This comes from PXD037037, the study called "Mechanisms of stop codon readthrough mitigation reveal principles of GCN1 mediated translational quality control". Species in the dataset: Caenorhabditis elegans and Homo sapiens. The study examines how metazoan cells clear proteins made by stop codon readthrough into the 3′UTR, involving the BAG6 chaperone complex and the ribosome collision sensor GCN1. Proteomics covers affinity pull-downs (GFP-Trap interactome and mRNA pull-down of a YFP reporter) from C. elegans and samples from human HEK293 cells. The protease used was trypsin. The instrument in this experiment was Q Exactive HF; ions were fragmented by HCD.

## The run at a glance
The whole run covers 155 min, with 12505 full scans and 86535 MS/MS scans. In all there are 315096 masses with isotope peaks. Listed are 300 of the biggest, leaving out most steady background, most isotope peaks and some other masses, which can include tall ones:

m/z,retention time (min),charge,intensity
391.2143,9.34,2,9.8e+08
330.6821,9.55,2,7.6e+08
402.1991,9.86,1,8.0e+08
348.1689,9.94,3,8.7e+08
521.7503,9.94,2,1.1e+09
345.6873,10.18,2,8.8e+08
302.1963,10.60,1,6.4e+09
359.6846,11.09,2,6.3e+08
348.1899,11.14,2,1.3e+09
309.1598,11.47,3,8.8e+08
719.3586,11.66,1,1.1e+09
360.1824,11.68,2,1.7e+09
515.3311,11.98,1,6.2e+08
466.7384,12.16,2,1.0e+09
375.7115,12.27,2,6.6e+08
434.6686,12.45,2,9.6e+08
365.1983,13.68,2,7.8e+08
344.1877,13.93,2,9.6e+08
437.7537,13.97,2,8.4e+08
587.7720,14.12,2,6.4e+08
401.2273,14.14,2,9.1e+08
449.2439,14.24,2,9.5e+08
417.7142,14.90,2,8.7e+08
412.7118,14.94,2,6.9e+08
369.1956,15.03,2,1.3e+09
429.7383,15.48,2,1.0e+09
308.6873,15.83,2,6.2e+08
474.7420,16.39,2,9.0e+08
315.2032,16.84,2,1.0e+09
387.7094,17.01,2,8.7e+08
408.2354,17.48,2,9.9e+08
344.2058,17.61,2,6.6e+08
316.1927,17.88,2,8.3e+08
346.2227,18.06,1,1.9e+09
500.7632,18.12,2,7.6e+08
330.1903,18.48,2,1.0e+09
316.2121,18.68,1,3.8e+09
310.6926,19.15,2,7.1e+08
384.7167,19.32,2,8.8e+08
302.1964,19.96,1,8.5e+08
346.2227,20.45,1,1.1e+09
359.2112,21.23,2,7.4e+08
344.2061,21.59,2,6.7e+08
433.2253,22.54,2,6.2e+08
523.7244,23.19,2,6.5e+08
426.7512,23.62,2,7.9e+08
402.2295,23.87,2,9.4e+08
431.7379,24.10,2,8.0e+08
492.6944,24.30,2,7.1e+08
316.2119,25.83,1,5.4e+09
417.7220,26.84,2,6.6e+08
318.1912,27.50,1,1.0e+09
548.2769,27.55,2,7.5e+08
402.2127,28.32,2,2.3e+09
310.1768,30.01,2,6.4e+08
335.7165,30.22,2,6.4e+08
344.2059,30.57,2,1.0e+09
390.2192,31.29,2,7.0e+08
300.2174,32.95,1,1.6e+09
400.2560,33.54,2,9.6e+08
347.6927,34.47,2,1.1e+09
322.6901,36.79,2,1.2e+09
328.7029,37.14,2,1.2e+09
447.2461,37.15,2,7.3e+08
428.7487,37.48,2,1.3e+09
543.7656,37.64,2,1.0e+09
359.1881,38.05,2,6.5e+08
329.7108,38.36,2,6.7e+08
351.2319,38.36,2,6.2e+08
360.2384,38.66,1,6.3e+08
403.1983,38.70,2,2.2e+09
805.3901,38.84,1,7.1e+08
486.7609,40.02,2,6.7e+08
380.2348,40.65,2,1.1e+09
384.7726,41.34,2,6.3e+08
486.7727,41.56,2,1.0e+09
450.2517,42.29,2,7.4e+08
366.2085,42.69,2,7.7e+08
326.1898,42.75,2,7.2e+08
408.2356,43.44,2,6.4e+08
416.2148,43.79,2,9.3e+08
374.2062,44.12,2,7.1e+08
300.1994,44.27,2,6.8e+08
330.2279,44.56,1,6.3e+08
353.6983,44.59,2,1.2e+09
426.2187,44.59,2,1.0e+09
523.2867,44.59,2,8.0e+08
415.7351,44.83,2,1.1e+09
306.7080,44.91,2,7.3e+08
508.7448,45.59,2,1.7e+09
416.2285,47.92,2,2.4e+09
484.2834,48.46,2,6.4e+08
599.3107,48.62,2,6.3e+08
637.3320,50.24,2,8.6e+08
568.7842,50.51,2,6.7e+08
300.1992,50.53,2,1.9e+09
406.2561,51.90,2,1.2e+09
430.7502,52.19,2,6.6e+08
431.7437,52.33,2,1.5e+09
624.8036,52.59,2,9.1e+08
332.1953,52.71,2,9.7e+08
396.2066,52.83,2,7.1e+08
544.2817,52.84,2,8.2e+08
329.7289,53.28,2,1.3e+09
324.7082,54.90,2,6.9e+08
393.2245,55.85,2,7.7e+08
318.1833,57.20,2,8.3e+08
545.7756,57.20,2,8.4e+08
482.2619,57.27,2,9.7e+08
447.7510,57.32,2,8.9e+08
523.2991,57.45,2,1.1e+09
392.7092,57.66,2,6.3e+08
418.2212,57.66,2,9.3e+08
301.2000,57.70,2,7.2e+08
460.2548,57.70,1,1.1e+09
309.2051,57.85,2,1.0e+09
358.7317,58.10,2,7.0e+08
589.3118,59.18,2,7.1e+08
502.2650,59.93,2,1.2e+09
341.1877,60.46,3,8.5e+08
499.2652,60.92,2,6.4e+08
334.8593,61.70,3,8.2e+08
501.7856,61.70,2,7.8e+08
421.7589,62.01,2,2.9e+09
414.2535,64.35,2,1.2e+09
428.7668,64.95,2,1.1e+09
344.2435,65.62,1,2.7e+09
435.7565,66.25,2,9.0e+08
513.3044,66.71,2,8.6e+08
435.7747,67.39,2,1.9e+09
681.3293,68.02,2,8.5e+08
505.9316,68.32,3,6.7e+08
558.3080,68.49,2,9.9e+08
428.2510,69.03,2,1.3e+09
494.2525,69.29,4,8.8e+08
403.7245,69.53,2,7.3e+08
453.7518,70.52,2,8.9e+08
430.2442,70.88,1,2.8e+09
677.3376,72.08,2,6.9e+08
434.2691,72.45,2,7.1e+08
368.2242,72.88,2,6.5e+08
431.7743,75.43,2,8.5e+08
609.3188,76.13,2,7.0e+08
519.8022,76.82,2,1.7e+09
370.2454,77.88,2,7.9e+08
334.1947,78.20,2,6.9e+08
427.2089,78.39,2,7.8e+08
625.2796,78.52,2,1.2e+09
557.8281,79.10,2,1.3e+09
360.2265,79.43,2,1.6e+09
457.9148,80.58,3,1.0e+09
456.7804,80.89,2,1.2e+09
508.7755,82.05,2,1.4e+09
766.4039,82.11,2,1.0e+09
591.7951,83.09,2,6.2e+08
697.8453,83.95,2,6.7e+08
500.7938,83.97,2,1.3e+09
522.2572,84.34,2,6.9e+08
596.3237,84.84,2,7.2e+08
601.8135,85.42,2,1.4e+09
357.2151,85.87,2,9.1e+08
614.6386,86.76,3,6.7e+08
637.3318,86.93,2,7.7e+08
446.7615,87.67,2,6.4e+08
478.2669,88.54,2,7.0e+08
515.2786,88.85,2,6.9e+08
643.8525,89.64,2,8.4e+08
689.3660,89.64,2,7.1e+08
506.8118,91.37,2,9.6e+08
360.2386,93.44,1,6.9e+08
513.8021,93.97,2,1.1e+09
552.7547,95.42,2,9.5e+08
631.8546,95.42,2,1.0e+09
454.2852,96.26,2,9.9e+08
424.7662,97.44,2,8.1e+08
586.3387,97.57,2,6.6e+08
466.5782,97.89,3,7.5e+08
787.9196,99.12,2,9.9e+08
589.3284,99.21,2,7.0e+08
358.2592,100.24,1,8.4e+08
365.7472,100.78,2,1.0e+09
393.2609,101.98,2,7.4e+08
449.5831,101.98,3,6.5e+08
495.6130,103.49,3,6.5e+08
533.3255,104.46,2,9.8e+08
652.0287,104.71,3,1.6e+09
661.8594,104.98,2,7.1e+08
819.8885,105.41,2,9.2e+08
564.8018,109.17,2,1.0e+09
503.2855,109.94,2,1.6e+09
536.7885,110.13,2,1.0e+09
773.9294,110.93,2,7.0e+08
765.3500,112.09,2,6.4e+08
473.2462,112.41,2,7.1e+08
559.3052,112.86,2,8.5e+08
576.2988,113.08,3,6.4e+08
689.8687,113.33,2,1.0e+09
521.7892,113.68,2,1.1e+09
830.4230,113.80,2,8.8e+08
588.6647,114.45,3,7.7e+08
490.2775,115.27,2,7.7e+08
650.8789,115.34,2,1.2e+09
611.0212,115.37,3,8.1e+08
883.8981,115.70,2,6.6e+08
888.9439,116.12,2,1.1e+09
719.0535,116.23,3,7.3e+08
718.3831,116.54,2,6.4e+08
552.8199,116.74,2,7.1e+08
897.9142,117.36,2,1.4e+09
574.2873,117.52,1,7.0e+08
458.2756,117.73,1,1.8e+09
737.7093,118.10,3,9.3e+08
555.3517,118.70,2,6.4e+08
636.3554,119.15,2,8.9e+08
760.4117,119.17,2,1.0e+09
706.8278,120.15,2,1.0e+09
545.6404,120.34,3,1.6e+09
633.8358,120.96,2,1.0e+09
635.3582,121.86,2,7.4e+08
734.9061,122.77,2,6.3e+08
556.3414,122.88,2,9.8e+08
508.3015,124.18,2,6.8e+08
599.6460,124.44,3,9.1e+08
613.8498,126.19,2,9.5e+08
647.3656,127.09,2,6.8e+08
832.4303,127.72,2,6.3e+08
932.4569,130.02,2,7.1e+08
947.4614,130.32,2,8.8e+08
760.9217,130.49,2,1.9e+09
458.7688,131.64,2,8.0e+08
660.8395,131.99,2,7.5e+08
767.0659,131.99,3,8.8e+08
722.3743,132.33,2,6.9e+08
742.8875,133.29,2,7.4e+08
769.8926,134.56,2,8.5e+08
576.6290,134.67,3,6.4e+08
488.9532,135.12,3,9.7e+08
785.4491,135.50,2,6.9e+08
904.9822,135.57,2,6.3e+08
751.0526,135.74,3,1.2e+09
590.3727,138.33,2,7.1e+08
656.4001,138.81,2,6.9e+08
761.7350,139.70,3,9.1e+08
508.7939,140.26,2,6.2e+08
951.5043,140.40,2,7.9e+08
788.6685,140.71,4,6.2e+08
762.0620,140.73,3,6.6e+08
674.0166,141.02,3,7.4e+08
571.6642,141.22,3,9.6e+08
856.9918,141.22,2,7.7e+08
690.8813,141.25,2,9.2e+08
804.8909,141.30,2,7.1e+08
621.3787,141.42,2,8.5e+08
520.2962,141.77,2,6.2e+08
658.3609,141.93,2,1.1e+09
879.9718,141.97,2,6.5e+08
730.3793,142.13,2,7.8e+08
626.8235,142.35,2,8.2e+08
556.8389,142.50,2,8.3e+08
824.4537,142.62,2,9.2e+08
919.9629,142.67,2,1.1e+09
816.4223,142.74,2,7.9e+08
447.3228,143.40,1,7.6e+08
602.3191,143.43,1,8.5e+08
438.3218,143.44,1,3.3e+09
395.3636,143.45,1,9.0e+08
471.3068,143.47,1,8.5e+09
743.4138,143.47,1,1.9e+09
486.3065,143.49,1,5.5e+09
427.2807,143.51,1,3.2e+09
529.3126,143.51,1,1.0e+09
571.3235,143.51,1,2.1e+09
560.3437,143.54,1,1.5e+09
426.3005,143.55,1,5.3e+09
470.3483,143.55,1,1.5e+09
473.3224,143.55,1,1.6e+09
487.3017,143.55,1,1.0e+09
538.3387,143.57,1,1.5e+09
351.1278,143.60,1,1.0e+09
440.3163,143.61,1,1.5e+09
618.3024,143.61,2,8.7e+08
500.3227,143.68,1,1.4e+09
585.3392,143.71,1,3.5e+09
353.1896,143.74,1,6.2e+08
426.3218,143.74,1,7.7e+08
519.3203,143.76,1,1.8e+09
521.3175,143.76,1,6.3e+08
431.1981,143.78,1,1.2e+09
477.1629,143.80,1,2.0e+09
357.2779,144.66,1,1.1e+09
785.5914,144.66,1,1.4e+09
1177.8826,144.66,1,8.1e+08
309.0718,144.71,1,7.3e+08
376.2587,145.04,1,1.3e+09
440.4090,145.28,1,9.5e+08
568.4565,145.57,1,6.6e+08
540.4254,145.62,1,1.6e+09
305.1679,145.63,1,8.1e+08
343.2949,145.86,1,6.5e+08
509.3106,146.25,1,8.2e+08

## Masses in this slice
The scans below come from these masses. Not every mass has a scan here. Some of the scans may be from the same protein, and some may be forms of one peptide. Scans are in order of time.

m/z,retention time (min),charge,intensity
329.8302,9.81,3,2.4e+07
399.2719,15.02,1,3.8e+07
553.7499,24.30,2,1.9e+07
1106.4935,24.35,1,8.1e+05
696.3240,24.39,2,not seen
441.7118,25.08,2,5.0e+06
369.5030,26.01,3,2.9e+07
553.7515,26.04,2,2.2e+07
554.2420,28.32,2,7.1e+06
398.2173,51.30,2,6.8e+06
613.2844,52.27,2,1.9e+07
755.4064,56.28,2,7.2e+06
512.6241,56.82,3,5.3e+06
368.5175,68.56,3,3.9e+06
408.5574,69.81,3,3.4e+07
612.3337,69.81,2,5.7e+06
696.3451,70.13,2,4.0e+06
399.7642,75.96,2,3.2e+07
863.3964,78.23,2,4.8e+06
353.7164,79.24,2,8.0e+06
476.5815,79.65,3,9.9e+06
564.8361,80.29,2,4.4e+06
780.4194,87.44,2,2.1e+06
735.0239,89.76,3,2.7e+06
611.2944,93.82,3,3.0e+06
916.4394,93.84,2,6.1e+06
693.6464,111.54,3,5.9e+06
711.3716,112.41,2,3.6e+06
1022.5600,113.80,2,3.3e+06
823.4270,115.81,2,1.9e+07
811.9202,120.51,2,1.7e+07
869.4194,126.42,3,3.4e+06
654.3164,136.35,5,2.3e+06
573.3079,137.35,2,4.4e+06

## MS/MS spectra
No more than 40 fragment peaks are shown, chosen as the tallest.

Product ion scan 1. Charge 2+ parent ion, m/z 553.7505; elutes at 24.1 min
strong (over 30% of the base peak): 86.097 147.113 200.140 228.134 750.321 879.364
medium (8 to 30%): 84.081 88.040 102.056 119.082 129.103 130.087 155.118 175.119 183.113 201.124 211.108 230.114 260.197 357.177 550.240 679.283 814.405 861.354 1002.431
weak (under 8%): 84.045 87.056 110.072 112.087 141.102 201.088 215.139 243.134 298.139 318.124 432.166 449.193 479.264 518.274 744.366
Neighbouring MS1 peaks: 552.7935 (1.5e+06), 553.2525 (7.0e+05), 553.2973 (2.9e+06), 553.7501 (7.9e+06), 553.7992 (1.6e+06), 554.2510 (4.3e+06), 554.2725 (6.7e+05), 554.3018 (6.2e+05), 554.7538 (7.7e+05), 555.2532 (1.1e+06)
Explained peaks:
- y1 +R, 175.119
- y3 +NC[Carbamidomethyl], 449.193
- y4 +T, 550.240
- y5 +E, 679.283
- y6 +A, 750.321
- y7 +E, 879.364
- b2 +NL, 228.134
- b3 +E, 357.177
- y2-NH3, 318.124
- y3-NH3, 432.166
- y7-H2O, 861.354
- b2-NH3, 211.108
- a1, 87.056
- a2, 200.140
- int(EA), 201.088
- int(LE-CO), 215.139
- int(LE), 243.134
- imm E-H2O, 84.045
- imm L/I, 86.097
- imm E, 102.056
- imm R-NH3, 112.087
Best candidate: NLEAETNC[Carbamidomethyl]R (confident)

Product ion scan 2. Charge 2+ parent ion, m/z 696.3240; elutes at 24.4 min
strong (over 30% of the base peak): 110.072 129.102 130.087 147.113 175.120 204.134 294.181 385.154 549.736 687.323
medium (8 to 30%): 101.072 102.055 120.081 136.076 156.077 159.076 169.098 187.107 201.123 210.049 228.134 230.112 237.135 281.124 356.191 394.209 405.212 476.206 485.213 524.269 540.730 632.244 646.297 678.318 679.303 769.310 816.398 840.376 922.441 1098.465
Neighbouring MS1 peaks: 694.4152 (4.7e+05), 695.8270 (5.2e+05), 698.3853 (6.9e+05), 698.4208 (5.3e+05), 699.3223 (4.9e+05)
Explained peaks:
- y1 +K, 147.113
- y2 +F, 294.181
- y4 +TE, 524.269
- b5, 632.244
- b6 +H, 769.310
- b6 2+, 385.154
- b8 2+ +VT, 485.213
- b9 +E, 1098.465
- b9 2+, 549.736
- y1-H2O, 129.102
- y1-NH3, 130.087
- y3-H2O, 405.212
- b8-H2O 2+, 476.206
- b9-H2O 2+, 540.730
- a1, 102.055
- parent-H2O 2+, 687.323
- int(VT), 201.123
- int(HV), 237.135
- imm H, 110.072
- imm F, 120.081
Best candidate: ERC[Carbamidomethyl]ADHVTEFK (confident)

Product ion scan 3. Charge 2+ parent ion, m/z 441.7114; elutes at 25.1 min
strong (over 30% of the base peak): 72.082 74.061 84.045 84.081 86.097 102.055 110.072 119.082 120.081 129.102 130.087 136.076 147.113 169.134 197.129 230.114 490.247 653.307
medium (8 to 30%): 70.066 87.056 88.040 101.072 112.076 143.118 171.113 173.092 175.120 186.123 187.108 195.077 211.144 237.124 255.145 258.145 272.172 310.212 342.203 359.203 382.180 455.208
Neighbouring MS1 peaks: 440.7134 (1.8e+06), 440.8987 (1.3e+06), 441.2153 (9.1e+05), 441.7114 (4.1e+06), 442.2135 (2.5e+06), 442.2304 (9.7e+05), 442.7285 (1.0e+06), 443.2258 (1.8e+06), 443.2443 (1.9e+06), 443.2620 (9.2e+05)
Explained peaks:
- y1 +R, 175.120
- y2 +P, 272.172
- y3 +S, 359.203
- y4 +M, 490.247
- y5 +Y, 653.307
- b2 +TQ, 230.114
- y2-NH3, 255.145
- y6-H2O 2+, 382.180
- a1, 74.061
- imm P, 70.066
- imm Q-NH3, 84.045
- imm Q, 101.072
- imm Y, 136.076
Best candidate: TQYMSPR (confident)

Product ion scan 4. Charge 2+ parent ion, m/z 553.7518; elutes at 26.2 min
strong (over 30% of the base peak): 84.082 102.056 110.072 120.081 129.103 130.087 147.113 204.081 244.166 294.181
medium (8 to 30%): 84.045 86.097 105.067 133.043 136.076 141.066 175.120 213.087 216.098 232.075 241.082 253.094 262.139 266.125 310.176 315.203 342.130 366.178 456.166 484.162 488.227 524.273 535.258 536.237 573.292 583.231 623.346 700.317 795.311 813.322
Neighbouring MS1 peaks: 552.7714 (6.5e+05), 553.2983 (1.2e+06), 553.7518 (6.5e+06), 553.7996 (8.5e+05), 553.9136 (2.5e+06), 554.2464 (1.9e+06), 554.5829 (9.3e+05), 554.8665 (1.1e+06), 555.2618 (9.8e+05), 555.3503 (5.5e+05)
Against scan 2, this peptide measures about 285.14 Da lighter. The peaks in common include scan 2's y1, y2 and y4. Moved by the same mass: that scan's b6 to 484.162 (b4 here), b9 to 813.322 (b7 here).
Explained peaks:
- y1 +K, 147.113
- y2 +F, 294.181
- y4 +TE, 524.273
- y5 +V, 623.346
- b2 +C[Carbamidomethyl]A, 232.075
- b4 +DH, 484.162
- b5 +V, 583.231
- b7 +TE, 813.322
- y1-H2O, 129.103
- y1-NH3, 130.087
- b7-H2O, 795.311
- a1, 133.043
- a2, 204.081
- a4, 456.166
- int(DH), 253.094
- imm E-H2O, 84.045
- imm K-NH3, 84.082
- imm E, 102.056
- imm H, 110.072
- imm F, 120.081
Best candidate: C[Carbamidomethyl]ADHVTEFK (confident)

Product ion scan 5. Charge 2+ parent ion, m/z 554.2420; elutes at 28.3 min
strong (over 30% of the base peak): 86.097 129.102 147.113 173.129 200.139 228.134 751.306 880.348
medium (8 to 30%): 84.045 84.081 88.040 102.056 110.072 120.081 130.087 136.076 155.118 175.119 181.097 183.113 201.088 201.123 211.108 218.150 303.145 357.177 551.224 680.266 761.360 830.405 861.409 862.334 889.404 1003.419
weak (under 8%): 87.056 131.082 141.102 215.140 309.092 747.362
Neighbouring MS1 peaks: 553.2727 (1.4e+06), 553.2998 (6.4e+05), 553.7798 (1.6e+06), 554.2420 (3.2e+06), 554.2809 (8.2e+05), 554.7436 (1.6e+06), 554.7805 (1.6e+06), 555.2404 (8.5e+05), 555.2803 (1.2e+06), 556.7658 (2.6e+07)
Compared with scan 1, the neutral mass is about 0.98 Da heavier. The peaks in common include that scan's b2, b3 and y1. Moved by the same mass: that scan's y4 to 551.224, y5 to 680.266, y6 to 751.306, y7 to 880.348.
Explained peaks:
- y1 +R, 175.119
- y4 +TN[Deamidated]C[Carbamidomethyl], 551.224
- y5 +E, 680.266
- y6 +A, 751.306
- y7 +E, 880.348
- b2 +NL, 228.134
- b3 +E, 357.177
- y7-H2O, 862.334
- b2-NH3, 211.108
- a1, 87.056
- a2, 200.139
- int(EA), 201.088
- imm E-H2O, 84.045
- imm L/I, 86.097
- imm E, 102.056
Best candidate: NLEAETN[Deamidated]C[Carbamidomethyl]R (probable)

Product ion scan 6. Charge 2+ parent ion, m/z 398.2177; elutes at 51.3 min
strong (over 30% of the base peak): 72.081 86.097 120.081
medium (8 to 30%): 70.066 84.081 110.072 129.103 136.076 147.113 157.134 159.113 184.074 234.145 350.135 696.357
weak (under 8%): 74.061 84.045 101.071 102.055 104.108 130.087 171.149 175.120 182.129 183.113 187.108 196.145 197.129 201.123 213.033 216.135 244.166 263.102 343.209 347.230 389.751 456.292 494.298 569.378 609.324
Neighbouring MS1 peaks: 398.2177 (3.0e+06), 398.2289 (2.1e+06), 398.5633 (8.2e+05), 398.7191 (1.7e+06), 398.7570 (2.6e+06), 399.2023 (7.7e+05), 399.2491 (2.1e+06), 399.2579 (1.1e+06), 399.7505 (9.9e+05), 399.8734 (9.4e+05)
Explained peaks:
- y1 +K, 147.113
- y2 +S, 234.145
- y3 +L, 347.230
- y4 +F, 494.298
- y5 +D, 609.324
- y6 +S, 696.357
- b2 +VS, 187.108
- y1-H2O, 129.103
- y1-NH3, 130.087
- y2-H2O, 216.135
- a2, 159.113
- int(LS-H2O), 183.113
- int(LS), 201.123
- int(DF), 263.102
- int(SDF), 350.135
- imm V, 72.081
- imm K-NH3, 84.081
- imm L/I, 86.097
- imm F, 120.081
Best candidate: VSDFLSK (confident)

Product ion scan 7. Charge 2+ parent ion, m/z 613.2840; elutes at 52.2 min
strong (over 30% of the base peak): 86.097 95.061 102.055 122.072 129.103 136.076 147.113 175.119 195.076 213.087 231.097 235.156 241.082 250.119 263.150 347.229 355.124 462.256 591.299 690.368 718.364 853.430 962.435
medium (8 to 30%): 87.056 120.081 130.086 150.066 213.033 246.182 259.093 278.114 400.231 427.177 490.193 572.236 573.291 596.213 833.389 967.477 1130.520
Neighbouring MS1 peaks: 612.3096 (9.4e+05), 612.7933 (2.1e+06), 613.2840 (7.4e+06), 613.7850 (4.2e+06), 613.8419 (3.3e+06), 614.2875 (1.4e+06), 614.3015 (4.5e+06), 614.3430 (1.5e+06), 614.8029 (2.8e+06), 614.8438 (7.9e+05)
Explained peaks:
- y1 +K, 147.113
- y2 +V, 246.182
- y3 +T, 347.229
- y4 +D, 462.256
- y5 +E, 591.299
- y6 +V, 690.368
- y7 +Y, 853.430
- y8 +N, 967.477
- b2 +EE, 259.093
- y1-H2O, 129.103
- y1-NH3, 130.086
- y5-H2O, 573.291
- b2-H2O, 241.082
- b3-H2O, 355.124
- a1, 102.055
- a2, 231.097
- int(NY-CO), 250.119
- int(NY), 278.114
- imm N, 87.056
- imm Y, 136.076
Best candidate: EENYVEDTVK (confident)

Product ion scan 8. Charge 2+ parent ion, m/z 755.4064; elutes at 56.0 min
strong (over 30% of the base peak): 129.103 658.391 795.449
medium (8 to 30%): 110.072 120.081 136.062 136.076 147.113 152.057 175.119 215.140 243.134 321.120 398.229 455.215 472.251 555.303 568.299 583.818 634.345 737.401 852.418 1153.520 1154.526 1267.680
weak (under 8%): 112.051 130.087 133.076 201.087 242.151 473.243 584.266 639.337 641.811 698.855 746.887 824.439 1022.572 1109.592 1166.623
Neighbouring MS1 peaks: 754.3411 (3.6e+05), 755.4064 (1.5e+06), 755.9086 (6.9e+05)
Explained peaks:
- y1 +R, 175.119
- y6, 658.391
- y7 +H, 795.449
- y7 2+, 398.229
- y9 +NI, 1022.572
- y10 +S, 1109.592
- y10 2+, 555.303
- y11 +G, 1166.623
- y11 2+, 583.818
- y12 +T, 1267.680
- y12 2+, 634.345
- y13 2+ +E, 698.855
- b2 +LE, 243.134
- b8, 852.418
- b6-H2O, 584.266
- a2, 215.140
- parent-NH3 2+, 746.887
- imm H, 110.072
Best candidate: LETGSNIHPTATIR (confident)

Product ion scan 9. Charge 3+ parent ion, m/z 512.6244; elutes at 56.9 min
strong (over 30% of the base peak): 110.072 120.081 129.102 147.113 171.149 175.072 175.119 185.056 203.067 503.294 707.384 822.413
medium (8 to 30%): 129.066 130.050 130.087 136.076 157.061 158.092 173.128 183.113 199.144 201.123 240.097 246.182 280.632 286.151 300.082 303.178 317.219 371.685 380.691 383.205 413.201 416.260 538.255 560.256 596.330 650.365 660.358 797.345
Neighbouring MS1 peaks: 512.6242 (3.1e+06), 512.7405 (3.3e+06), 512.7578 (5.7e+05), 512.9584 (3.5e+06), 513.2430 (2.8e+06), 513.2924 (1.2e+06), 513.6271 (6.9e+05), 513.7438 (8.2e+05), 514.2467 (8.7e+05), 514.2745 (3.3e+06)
Explained peaks:
- y1 +K, 147.113
- y2 +V, 246.182
- y3 +A, 317.219
- b2 +VV, 199.144
- y1-H2O, 129.102
- y1-NH3, 130.087
- y9-H2O 2+, 503.294
- y11-NH3 2+, 596.330
- y12-H2O 2+, 660.358
- a2, 171.149
- imm H, 110.072
Best candidate: VVEQGTHNQLLAVK (probable)
Further peaks fit a co-eluting peptide: DSDGFSIQR/2 at m/z 512.74, with y1 175.119, b2 203.067, y2 303.178, y3 416.260, y5 650.365, y6 707.384, y7 822.413

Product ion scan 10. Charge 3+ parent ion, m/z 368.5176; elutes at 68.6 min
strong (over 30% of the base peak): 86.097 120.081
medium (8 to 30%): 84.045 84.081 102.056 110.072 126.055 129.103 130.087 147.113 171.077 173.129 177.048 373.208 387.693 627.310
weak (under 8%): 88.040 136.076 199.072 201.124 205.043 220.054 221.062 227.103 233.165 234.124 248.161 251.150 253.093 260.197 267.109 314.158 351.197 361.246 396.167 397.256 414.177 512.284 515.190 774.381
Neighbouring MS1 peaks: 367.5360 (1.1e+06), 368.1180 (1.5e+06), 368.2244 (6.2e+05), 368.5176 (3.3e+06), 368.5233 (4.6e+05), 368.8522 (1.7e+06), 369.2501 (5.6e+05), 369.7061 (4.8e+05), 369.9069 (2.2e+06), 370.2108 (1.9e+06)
Explained peaks:
- y1 +K, 147.113
- y2 +I, 260.197
- y3 +H, 397.256
- y4 +D, 512.284
- y5 +D, 627.310
- y5 2+, 314.158
- y6 +F, 774.381
- y6 2+, 387.693
- y1-H2O, 129.103
- y1-NH3, 130.087
- b2-H2O, 199.072
- a1, 102.056
- int(SL-CO), 173.129
- int(SL), 201.124
- int(HI), 251.150
- int(DH), 253.093
- int(FDDH), 515.190
- imm E-H2O, 84.045
- imm K-NH3, 84.081
- imm L/I, 86.097
- imm D, 88.040
- imm H, 110.072
- imm F, 120.081
Best candidate: ESLFDDHIK (confident)

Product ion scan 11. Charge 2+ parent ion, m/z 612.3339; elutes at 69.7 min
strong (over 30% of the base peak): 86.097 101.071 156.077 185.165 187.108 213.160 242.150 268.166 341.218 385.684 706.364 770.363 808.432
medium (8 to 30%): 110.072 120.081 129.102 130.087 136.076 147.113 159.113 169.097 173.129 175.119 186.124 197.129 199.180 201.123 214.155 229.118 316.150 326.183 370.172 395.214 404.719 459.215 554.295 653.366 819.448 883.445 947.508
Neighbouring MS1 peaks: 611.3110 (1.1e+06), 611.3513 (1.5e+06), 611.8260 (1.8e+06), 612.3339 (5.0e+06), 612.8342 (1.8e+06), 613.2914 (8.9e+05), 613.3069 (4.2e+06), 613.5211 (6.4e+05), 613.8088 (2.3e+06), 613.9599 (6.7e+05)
Explained peaks:
- y1 +R, 175.119
- y3 +M[Oxidation]H, 459.215
- y6 +PVD, 770.363
- y6 2+, 385.684
- y7 +L, 883.445
- b2 +VI, 213.160
- b3 +Q, 341.218
- y3-CH4SO, 395.214
- y6-CH4SO, 706.364
- y7-CH4SO, 819.448
- y8-CH4SO, 947.508
- a2, 185.165
- int(PV), 197.129
- int(IQ-CO), 214.155
- int(IQ), 242.150
- imm L/I, 86.097
- imm Q, 101.071
- imm H, 110.072
Best candidate: VIQLPVDM[Oxidation]HR (confident)

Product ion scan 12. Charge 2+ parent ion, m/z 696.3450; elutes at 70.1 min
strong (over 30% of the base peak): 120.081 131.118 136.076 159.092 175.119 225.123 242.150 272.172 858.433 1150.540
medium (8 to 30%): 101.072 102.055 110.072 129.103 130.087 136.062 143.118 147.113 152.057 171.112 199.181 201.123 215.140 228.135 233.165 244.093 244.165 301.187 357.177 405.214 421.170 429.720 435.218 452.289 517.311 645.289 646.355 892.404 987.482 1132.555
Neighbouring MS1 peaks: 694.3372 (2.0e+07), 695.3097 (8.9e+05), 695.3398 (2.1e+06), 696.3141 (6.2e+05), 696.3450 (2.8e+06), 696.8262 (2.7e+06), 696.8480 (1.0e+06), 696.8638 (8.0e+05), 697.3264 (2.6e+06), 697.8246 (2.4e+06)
Explained peaks:
- y1 +R, 175.119
- y4 +TLQ, 517.311
- y5 +E, 646.355
- y7 +PD, 858.433
- y7 2+, 429.720
- y8 +E, 987.482
- y9 +Y, 1150.540
- b2 +LQ, 242.150
- b3 +Y, 405.214
- b2-NH3, 225.123
- int(TL), 215.140
- int(QYE), 421.170
- imm Q, 101.072
- imm E, 102.055
- imm Y, 136.076
Best candidate: LQYEPDETLQR (confident)

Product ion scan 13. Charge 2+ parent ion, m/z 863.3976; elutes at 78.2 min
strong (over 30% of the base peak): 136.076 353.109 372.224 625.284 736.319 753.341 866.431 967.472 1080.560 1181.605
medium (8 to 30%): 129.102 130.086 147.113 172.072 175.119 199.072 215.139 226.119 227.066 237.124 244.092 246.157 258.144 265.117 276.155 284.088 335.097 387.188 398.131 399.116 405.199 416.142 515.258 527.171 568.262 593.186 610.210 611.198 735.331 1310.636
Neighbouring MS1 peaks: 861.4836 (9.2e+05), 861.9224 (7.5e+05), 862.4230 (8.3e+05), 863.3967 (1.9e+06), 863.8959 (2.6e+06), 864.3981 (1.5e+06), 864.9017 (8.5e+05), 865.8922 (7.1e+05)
Explained peaks:
- y1 +K, 147.113
- y2 +E, 276.155
- y3 +E, 405.199
- y4 +Y, 568.262
- y5 +G, 625.284
- y6 +Q, 753.341
- y7 +I, 866.431
- y8 +T, 967.472
- y9 +I, 1080.560
- y10 +T, 1181.605
- b4, 416.142
- y1-H2O, 129.102
- y1-NH3, 130.086
- y2-H2O, 258.144
- y3-H2O, 387.188
- y6-H2O, 735.331
- y6-NH3, 736.319
- b2-H2O, 227.066
- b3-H2O, 284.088
- b4-H2O, 398.131
- b4-NH3, 399.116
- b5-H2O, 527.171
- int(GN), 172.072
- int(TI), 215.139
- int(NE), 244.092
- imm Y, 136.076
Best candidate: EDGNETITIQGYEEK (confident)

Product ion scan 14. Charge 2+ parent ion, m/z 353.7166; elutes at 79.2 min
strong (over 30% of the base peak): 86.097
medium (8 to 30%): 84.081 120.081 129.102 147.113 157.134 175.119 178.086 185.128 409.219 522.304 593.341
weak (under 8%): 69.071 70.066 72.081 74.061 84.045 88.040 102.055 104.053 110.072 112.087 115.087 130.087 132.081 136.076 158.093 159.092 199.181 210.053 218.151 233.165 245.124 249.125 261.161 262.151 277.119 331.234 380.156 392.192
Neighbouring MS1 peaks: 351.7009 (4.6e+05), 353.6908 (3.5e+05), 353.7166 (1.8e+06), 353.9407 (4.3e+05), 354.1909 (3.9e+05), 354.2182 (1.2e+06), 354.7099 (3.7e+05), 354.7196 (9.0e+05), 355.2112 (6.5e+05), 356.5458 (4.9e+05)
Explained peaks: nothing assigned
Best candidate: not identified

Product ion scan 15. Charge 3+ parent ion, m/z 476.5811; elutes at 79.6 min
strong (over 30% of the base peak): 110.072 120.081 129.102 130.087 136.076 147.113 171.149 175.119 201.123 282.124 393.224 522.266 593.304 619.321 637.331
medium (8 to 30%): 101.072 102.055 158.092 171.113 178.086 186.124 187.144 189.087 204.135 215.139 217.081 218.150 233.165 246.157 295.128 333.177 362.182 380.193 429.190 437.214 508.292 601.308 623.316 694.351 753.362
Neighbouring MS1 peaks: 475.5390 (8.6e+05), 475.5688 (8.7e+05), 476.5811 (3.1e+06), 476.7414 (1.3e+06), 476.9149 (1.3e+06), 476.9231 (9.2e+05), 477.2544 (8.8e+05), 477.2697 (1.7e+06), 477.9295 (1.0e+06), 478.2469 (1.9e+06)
Explained peaks:
- y1 +R, 175.119
- y2 +A, 246.157
- y3 +F, 393.224
- y4 +E, 522.266
- y5 +A, 593.304
- y6 +T, 694.351
- b3 +ELH, 380.193
- b4 +G, 437.214
- b6 +IS, 637.331
- y1-NH3, 158.092
- b3-H2O, 362.182
- b6-H2O, 619.321
- a1, 102.055
- a2, 215.139
- int(GI), 171.113
- int(IS), 201.123
- imm H, 110.072
- imm F, 120.081
Best candidate: ELHGISPTAEFAR (confident)

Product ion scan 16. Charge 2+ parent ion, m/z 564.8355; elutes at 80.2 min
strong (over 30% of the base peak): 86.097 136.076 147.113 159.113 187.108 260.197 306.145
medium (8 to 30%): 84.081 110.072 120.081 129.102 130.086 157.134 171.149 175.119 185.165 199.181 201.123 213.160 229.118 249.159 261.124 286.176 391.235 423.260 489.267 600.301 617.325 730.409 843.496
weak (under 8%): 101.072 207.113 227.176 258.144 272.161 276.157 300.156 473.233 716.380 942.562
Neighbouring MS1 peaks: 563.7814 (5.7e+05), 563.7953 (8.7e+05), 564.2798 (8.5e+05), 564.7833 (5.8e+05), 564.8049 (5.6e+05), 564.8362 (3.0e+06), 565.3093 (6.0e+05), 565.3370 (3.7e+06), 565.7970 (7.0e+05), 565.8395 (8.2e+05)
Explained peaks:
- y1 +K, 147.113
- y2 +E, 276.157
- y5 +GGV, 489.267
- y6 +Q, 617.325
- y7 +L, 730.409
- y8 +L, 843.496
- y9 +V, 942.562
- b2 +SV, 187.108
- b3 +V, 286.176
- y1-H2O, 129.102
- y1-NH3, 130.086
- y2-H2O, 258.144
- y6-NH3, 600.301
- a2, 159.113
- int(VL-CO), 185.165
- int(LL-CO), 199.181
- int(VE-CO), 201.123
- int(VL), 213.160
- int(LL), 227.176
- int(VE), 229.118
- imm K-NH3, 84.081
- imm L/I, 86.097
- imm Q, 101.072
Best candidate: SVVLLQGGVEK (confident)

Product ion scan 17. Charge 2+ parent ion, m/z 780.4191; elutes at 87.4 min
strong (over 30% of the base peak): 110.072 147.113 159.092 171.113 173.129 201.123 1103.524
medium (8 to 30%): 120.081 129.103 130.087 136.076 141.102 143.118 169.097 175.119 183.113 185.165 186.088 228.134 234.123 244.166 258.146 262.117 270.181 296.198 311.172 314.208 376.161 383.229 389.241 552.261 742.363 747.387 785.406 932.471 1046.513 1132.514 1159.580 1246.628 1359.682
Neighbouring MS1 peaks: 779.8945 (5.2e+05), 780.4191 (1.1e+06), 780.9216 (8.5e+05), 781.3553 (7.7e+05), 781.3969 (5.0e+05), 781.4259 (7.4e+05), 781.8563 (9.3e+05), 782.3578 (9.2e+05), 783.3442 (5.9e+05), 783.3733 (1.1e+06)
Explained peaks:
- y1 +K, 147.113
- y3 +LE, 389.241
- y6 +TQE, 747.387
- y8 +GQ, 932.471
- y9 +N, 1046.513
- y11 +SL, 1246.628
- b2 +TV, 201.123
- b3 +I, 314.208
- y1-H2O, 129.103
- y1-NH3, 130.087
- y2-H2O, 258.146
- b2-H2O, 183.113
- b3-H2O, 296.198
- b4-H2O, 383.229
- a2, 173.129
- int(GQ), 186.088
- int(LN), 228.134
Best candidate: TVISLNGQTQELEK (confident)

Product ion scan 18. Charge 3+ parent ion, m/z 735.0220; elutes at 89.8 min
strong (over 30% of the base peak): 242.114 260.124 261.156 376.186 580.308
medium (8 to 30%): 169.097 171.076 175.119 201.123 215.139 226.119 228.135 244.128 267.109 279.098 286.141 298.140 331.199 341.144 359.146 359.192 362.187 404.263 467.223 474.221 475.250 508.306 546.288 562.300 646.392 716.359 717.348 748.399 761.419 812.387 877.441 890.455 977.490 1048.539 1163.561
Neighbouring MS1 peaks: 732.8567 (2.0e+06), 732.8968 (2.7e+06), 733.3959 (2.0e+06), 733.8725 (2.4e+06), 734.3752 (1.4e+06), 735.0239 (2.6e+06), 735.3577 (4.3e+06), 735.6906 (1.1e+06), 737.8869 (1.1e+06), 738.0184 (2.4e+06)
Explained peaks:
- y3 +TRK, 404.263
- y5 +LE, 646.392
- y6 +D, 761.419
- y7 +E, 890.455
- y8 +S, 977.490
- y9 +A, 1048.539
- y10 +D, 1163.561
- y14 2+, 812.387
- b2 +HE, 267.109
- b4 +LS, 467.223
- b5 +L, 580.308
- b7 +PA, 748.399
- b8 +E, 877.441
- b3-H2O, 362.187
- b5-H2O, 562.300
- int(PAE), 298.140
Best candidate: HELSLPAEYDASEDLETRK (confident)

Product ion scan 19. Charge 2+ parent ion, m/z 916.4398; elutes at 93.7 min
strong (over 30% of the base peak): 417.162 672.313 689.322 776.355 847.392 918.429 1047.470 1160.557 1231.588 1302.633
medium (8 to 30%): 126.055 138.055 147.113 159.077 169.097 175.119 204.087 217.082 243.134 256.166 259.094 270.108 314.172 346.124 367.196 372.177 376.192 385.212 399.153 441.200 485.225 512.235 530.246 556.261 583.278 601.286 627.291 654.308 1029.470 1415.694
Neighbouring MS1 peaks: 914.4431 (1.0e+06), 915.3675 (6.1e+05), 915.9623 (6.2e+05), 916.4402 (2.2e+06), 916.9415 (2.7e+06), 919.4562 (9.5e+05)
Explained peaks:
- y1 +R, 175.119
- y3 +NS, 376.192
- y6 +PSE, 689.322
- y7 +S, 776.355
- y8 +A, 847.392
- y9 +A, 918.429
- y10 +E, 1047.470
- y11 +L, 1160.557
- y12 +A, 1231.588
- y13 +A, 1302.633
- b2 +AS, 159.077
- b4 +EE, 417.162
- b5 +L, 530.246
- b6 +A, 601.286
- b3-H2O, 270.108
- b4-H2O, 399.153
- b5-H2O, 512.235
- b6-H2O, 583.278
- b7-H2O, 654.308
- int(SE), 217.082
- int(EL), 243.134
- int(LAA), 256.166
- int(EE), 259.094
- int(ELA), 314.172
- int(SEE), 346.124
- int(EEL), 372.177
Best candidate: ASEELAALEAASPSENSR (confident)

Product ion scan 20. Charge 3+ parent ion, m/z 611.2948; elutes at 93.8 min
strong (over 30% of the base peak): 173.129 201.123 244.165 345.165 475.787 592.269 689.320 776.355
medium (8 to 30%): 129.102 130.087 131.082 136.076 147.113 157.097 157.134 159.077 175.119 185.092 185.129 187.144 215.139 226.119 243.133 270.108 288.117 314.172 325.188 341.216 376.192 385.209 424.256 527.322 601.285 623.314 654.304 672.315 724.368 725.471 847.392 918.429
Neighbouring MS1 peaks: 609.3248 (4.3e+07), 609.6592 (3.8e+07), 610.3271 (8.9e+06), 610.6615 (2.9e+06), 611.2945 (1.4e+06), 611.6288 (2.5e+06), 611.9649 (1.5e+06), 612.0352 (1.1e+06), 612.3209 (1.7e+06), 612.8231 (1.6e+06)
The same neutral mass as scan 19, at another charge and at about the same time. Recurring here: that scan's b2, b6, y1, y3, y6, y7, y8 and y9.
Explained peaks:
- y1 +R, 175.119
- y3 +NS, 376.192
- y5 +SE, 592.269
- y6 +P, 689.320
- y6 2+, 345.165
- y7 +S, 776.355
- y8 +A, 847.392
- y9 +A, 918.429
- b2 +AS, 159.077
- b3 +E, 288.117
- b6 +ELA, 601.285
- b7 +A, 672.315
- b3-H2O, 270.108
- b7-H2O, 654.304
- a2, 131.082
- int(SP-CO), 157.097
- int(LA-CO), 157.134
- int(SP), 185.092
- int(LA), 185.129
- int(EL-CO), 215.139
- int(EL), 243.133
- int(ELA), 314.172
- int(ELAA), 385.209
Best candidate: ASEELAALEAASPSENSR (confident)

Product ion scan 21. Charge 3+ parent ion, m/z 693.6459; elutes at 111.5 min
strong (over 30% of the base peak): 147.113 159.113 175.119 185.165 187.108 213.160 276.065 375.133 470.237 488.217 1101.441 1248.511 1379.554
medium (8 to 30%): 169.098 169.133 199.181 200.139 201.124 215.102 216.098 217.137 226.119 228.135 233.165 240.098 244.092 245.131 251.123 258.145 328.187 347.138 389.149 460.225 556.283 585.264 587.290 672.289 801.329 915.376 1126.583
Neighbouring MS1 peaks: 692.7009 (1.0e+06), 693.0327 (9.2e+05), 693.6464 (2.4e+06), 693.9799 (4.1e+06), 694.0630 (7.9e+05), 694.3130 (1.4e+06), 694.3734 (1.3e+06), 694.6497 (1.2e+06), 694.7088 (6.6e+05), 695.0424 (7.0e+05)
Explained peaks:
- y1 +K, 147.113
- y4 +GHE, 470.237
- y5 +D, 585.264
- y6 +S, 672.289
- y7 +E, 801.329
- y8 +N, 915.376
- y10 +GE, 1101.441
- y11 +F, 1248.511
- y12 +M, 1379.554
- b2 +VL, 213.160
- b4 +C[Carbamidomethyl]D, 488.217
- b5 +V, 587.290
- y2-H2O, 258.145
- a2, 185.165
- a4, 460.225
- int(DV-CO), 187.108
- int(DV), 215.102
- int(EN-CO), 216.098
- int(IM-CO), 217.137
- int(EN), 244.092
- int(IM), 245.131
- int(C[Carbamidomethyl]D), 276.065
- int(DVI), 328.187
- int(C[Carbamidomethyl]DV), 375.133
- int(LC[Carbamidomethyl]D), 389.149
Best candidate: VLC[Carbamidomethyl]DVIMFGENESDGHEK (confident)

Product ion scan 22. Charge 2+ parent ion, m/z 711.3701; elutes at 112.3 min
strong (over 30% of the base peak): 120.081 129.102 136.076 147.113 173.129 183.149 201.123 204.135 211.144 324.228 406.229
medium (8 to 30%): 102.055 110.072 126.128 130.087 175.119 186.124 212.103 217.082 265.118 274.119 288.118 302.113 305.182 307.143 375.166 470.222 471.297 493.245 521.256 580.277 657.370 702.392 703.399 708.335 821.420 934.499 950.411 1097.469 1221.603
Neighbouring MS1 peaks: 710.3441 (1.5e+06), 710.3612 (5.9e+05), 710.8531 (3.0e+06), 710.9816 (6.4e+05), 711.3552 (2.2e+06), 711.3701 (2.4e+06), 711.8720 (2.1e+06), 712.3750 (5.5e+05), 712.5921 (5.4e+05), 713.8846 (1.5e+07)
Explained peaks:
- y1 +K, 147.113
- y2 +C[Carbamidomethyl], 307.143
- y4 +SV, 493.245
- y5 +S, 580.277
- y6 +Q, 708.335
- y7 +L, 821.420
- y8 +L, 934.499
- y11 +TDA, 1221.603
- b2 +SL, 201.123
- y1-H2O, 129.102
- y1-NH3, 130.087
- b5-H2O, 470.222
- a2, 173.129
- int(TDA), 288.118
Best candidate: SLTDALLQSSVC[Carbamidomethyl]K (confident)

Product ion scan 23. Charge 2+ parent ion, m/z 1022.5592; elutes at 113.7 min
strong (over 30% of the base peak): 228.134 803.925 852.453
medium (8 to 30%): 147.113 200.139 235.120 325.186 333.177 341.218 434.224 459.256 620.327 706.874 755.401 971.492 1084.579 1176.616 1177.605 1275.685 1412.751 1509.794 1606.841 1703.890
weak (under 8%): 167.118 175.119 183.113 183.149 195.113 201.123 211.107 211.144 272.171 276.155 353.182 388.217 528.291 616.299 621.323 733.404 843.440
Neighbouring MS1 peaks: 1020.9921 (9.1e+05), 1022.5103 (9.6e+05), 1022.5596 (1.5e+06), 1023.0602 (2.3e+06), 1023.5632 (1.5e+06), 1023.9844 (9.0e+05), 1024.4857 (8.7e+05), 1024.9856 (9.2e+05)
Explained peaks:
- y1 +K, 147.113
- y2 +E, 276.155
- y3 +G, 333.177
- y4 +T, 434.224
- y6 +SV, 620.327
- y7 +I, 733.404
- y11, 1176.616
- y12 +V, 1275.685
- y13 +H, 1412.751
- y13 2+, 706.874
- y14 +P, 1509.794
- y14 2+, 755.401
- y15 +P, 1606.841
- y15 2+, 803.925
- y16 +P, 1703.890
- y16 2+, 852.453
- b2 +IN, 228.134
- b3 +I, 341.218
- y16-H2O 2+, 843.440
- b2-NH3, 211.107
- a2, 200.139
- int(PP-CO), 167.118
- int(VT-H2O), 183.113
- int(IP-CO), 183.149
- int(PP), 195.113
- int(VT), 201.123
- int(IP), 211.144
- int(PH), 235.120
- int(NIP), 325.186
- int(PPPHV), 528.291
Best candidate: INIPPPHVTNEVISVTGEK (confident)

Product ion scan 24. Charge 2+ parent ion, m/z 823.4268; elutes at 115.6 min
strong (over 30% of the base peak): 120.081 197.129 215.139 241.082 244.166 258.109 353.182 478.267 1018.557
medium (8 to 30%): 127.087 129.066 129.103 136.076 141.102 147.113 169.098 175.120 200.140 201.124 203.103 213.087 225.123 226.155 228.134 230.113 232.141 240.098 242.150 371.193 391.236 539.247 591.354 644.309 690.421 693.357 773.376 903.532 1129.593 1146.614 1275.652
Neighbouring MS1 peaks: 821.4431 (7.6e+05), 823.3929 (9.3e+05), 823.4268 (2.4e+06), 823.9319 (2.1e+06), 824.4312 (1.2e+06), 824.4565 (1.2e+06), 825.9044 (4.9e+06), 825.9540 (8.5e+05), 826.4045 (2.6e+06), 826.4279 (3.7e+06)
Explained peaks:
- y1 +K, 147.113
- y2 +P, 244.166
- y3 +F, 391.236
- y4 +S, 478.267
- y5 +I, 591.354
- y6 +V, 690.421
- y9 +GGV, 903.532
- y10 +N[Deamidated], 1018.557
- y11 +Q, 1146.614
- y12 +E, 1275.652
- b3 +EIQ, 371.193
- y1-H2O, 129.103
- y2-H2O, 226.155
- y11-NH3, 1129.593
- y13-H2O 2+, 693.357
- b2-H2O, 225.123
- b3-H2O, 353.182
- a2, 215.139
- int(IS), 201.124
- int(QE-CO), 230.113
- int(QE-H2O), 240.098
- int(IQ), 242.150
- int(QE), 258.109
- imm F, 120.081
Best candidate: EIQEQN[Deamidated]GGVVISFPK (probable); EQIEQN[Deamidated]GGVVISFPK (unlikely)
Two adjacent residues could be the other way round.

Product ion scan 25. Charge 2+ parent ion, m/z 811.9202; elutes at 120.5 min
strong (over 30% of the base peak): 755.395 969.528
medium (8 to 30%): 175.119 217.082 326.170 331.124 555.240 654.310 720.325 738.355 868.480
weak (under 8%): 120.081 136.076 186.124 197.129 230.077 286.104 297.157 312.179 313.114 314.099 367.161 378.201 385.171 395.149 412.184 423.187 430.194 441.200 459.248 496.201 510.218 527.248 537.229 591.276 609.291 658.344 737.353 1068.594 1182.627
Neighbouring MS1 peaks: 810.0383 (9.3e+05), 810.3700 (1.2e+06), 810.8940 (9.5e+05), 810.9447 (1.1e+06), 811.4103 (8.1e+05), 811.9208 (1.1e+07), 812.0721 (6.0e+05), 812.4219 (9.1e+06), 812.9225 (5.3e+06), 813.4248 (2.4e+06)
Explained peaks:
- y1 +R, 175.119
- y2 +H, 312.179
- y3 +F, 459.248
- y5 +AQ, 658.344
- y6 +P, 755.395
- y7 +I, 868.480
- y8 +T, 969.528
- y9 +V, 1068.594
- y10 +N, 1182.627
- b3 +[Gln->pyro-Glu]-QIT, 326.170
- b4 +D, 441.200
- b5 +N, 555.240
- b6 +V, 654.310
- b4-H2O, 423.187
- b5-H2O, 537.229
- b7-H2O, 737.353
- a2, 197.129
- a5, 527.248
- int(TD), 217.082
- int(DN), 230.077
- int(PAQ), 297.157
- int(TDN-H2O), 313.114
- int(TDN), 331.124
- int(TDNV), 430.194
- imm F, 120.081
Best candidate: [Gln->pyro-Glu]-QITDNVTIPAQFHR (confident)

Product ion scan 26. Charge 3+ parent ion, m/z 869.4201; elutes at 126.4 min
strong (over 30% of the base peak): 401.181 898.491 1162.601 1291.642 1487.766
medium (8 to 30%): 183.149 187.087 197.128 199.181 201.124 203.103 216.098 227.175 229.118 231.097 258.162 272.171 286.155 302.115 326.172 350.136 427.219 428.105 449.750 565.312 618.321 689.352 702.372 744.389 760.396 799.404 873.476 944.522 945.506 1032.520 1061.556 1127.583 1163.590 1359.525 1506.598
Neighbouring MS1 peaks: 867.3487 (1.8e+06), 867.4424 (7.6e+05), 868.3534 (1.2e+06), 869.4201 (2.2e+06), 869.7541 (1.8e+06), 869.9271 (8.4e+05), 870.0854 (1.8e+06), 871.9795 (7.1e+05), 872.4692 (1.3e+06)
Explained peaks:
- y4, 565.312
- y5 +H, 702.372
- y7 +PV, 898.491
- y7 2+, 449.750
- y8 +Y, 1061.556
- y9 +T, 1162.601
- y10 +E, 1291.642
- y12 +PV, 1487.766
- y12 2+, 744.389
- b2 +VW, 286.155
- b3 +D, 401.181
- y13-H2O 2+, 799.404
- a2, 258.162
- int(PV), 197.128
- int(DL-CO), 201.124
- int(ET-CO), 203.103
- int(SQ), 216.098
- int(DL), 229.118
- int(ET), 231.097
- int(WD), 302.115
- int(PVE), 326.172
- int(PVET), 427.219
Best candidate: VWDLNM[Oxidation]ESQPVETYPVHNYLR (probable)

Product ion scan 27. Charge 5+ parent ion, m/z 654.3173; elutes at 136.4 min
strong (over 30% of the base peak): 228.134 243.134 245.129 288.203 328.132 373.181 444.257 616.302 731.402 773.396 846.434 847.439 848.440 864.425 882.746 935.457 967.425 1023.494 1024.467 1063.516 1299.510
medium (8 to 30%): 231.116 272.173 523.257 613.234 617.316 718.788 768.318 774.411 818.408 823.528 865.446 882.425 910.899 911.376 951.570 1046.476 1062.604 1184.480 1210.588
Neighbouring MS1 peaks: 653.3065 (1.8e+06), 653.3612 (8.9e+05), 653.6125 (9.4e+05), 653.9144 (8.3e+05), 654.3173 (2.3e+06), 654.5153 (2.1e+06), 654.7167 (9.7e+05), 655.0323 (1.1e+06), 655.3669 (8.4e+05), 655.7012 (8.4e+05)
Explained peaks:
- y2 +PR, 272.173
- y4 +AT, 444.257
- y6 +GD, 616.302
- y9 +GYM, 967.425
- y10 +G, 1024.467
- y11 +C[Carbamidomethyl], 1184.480
- y12 +D, 1299.510
- y13 2+ +H, 718.788
- y14 2+ +V, 768.318
- y17 2+ +GLD, 910.899
- y25 3+, 882.425
- b3 +VGA, 228.134
- b9-CH4SO, 848.440
Best candidate: VGAVFM[Oxidation]PHGLGHLIGLDVHDC[Carbamidomethyl]GGYMGDATPR at M+2 (likely); VGAVFMP[Oxidation]HGLGHLIGLDVHDC[Carbamidomethyl]GGYMGDATPR at M+2 (unlikely)
Localization is not certain.

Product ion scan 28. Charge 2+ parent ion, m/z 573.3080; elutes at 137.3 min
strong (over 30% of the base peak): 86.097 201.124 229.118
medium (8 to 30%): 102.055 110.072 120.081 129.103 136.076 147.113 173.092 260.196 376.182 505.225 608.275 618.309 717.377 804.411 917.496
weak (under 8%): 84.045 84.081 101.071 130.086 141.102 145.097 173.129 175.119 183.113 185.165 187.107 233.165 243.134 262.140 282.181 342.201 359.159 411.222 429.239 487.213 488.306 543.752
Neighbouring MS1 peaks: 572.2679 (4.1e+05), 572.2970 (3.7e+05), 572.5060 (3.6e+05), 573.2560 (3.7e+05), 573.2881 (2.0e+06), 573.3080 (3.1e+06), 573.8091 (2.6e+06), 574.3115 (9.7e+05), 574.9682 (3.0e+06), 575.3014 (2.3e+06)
Explained peaks:
- y1 +K, 147.113
- y2 +D, 262.140
- y3 +N, 376.182
- y4 +E, 505.225
- y5 +L, 618.309
- y6 +V, 717.377
- y7 +S, 804.411
- y8 +L, 917.496
- b2 +DI, 229.118
- b3 +L, 342.201
- b4 +S, 429.239
- y1-H2O, 129.103
- y1-NH3, 130.086
- y3-NH3, 359.159
- y4-H2O, 487.213
- b4-H2O, 411.222
- a2, 201.124
- int(SV), 187.107
- int(LE), 243.134
- imm E-H2O, 84.045
- imm K-NH3, 84.081
- imm L/I, 86.097
- imm E, 102.055
Best candidate: DILSVLENDK (confident)

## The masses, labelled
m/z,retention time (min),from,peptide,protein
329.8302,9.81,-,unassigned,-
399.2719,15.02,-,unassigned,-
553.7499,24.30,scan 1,NLEAETNC[Carbamidomethyl]R,vgln-1
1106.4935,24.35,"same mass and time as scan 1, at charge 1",NLEAETNC[Carbamidomethyl]R,vgln-1
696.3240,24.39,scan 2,ERC[Carbamidomethyl]ADHVTEFK,Cytochrome b-c1 complex subunit 6 (O45864)
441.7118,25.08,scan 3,TQYMSPR,vgln-1
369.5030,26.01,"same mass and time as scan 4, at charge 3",C[Carbamidomethyl]ADHVTEFK,Cytochrome b-c1 complex subunit 6 (O45864)
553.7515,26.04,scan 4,C[Carbamidomethyl]ADHVTEFK,Cytochrome b-c1 complex subunit 6 (O45864)
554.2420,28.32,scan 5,NLEAETN[Deamidated]C[Carbamidomethyl]R,vgln-1
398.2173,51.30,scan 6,VSDFLSK,Xaa-Pro dipeptidase (O44995)
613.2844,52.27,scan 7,EENYVEDTVK,vgln-1
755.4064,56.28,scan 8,LETGSNIHPTATIR,tag-335
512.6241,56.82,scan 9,VVEQGTHNQLLAVK,pgp-8
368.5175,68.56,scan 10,ESLFDDHIK,tcer-1
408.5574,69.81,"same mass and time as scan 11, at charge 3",VIQLPVDM[Oxidation]HR,vgln-1
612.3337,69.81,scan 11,VIQLPVDM[Oxidation]HR,vgln-1
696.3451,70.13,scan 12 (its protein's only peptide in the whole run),LQYEPDETLQR,mdt-8 (rests on one peptide)
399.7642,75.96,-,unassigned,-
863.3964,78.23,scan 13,EDGNETITIQGYEEK,vgln-1
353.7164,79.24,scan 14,unassigned,-
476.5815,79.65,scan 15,ELHGISPTAEFAR,wrb-1
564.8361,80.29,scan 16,SVVLLQGGVEK,Xaa-Pro dipeptidase (O44995)
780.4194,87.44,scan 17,TVISLNGQTQELEK,pgp-8
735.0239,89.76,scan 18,HELSLPAEYDASEDLETRK,Y54E10A.11
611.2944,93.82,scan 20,ASEELAALEAASPSENSR,wrb-1
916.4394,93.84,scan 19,ASEELAALEAASPSENSR,wrb-1
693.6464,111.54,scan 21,VLC[Carbamidomethyl]DVIMFGENESDGHEK,rpn-10
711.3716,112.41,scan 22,SLTDALLQSSVC[Carbamidomethyl]K,rpn-10
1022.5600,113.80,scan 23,INIPPPHVTNEVISVTGEK,vgln-1
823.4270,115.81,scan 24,EIQEQN[Deamidated]GGVVISFPK,vgln-1
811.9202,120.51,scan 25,[Gln->pyro-Glu]-QITDNVTIPAQFHR,vgln-1
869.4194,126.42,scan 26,VWDLNM[Oxidation]ESQPVETYPVHNYLR,sur-6
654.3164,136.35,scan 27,VGAVFM[Oxidation]PHGLGHLIGLDVHDC[Carbamidomethyl]GGYMGDATPR at M+2 (uncertain),"Xaa-Pro dipeptidase (O44995), if the peptide is right"
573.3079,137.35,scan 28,DILSVLENDK,tcer-1

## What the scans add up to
- Scans 1, 3, 5, 7, 11, 13, 23, 24 and 25: 8 peptides of K Homology domain-containing protein (vgln-1, Q17832). These scans cover residues 160-168, 241-259, 707-716, 808-822, 856-869, 931-940, 1045-1059 and 1156-1162 of its 1220 residues.
- Scans 2 and 4: 2 peptides of Cytochrome b-c1 complex subunit 6 (CELE_T27E9.2, O45864). These scans cover residues 21-31 of its 75 residues.
- Scans 6 and 16: 2 peptides of Xaa-Pro dipeptidase (CELE_K12C11.1, O44995). These scans cover residues 36-46 and 492-498 of its 498 residues. Scan 27 may belong here too.
- Scans 9 and 17: 2 peptides of p-GlycoProtein related (pgp-8, G5EG03). These scans cover residues 248-261 and 1217-1230 of its 1243 residues.
- Scans 10 and 28: 2 peptides of WW domain-containing protein (tcer-1, Q95PX7). These scans cover residues 758-766 and 862-871 of its 914 residues.
- Scans 15, 19 and 20: 2 peptides of Guided entry of tail-anchored proteins factor 1 (wrb-1, Q8WTM8). These scans cover residues 67-79 and 90-107 of its 196 residues.
- Scans 21 and 22: 2 peptides of 26S proteasome non-ATPase regulatory subunit 4 (rpn-10, O61742). These scans cover residues 137-154 and 180-192 of its 346 residues.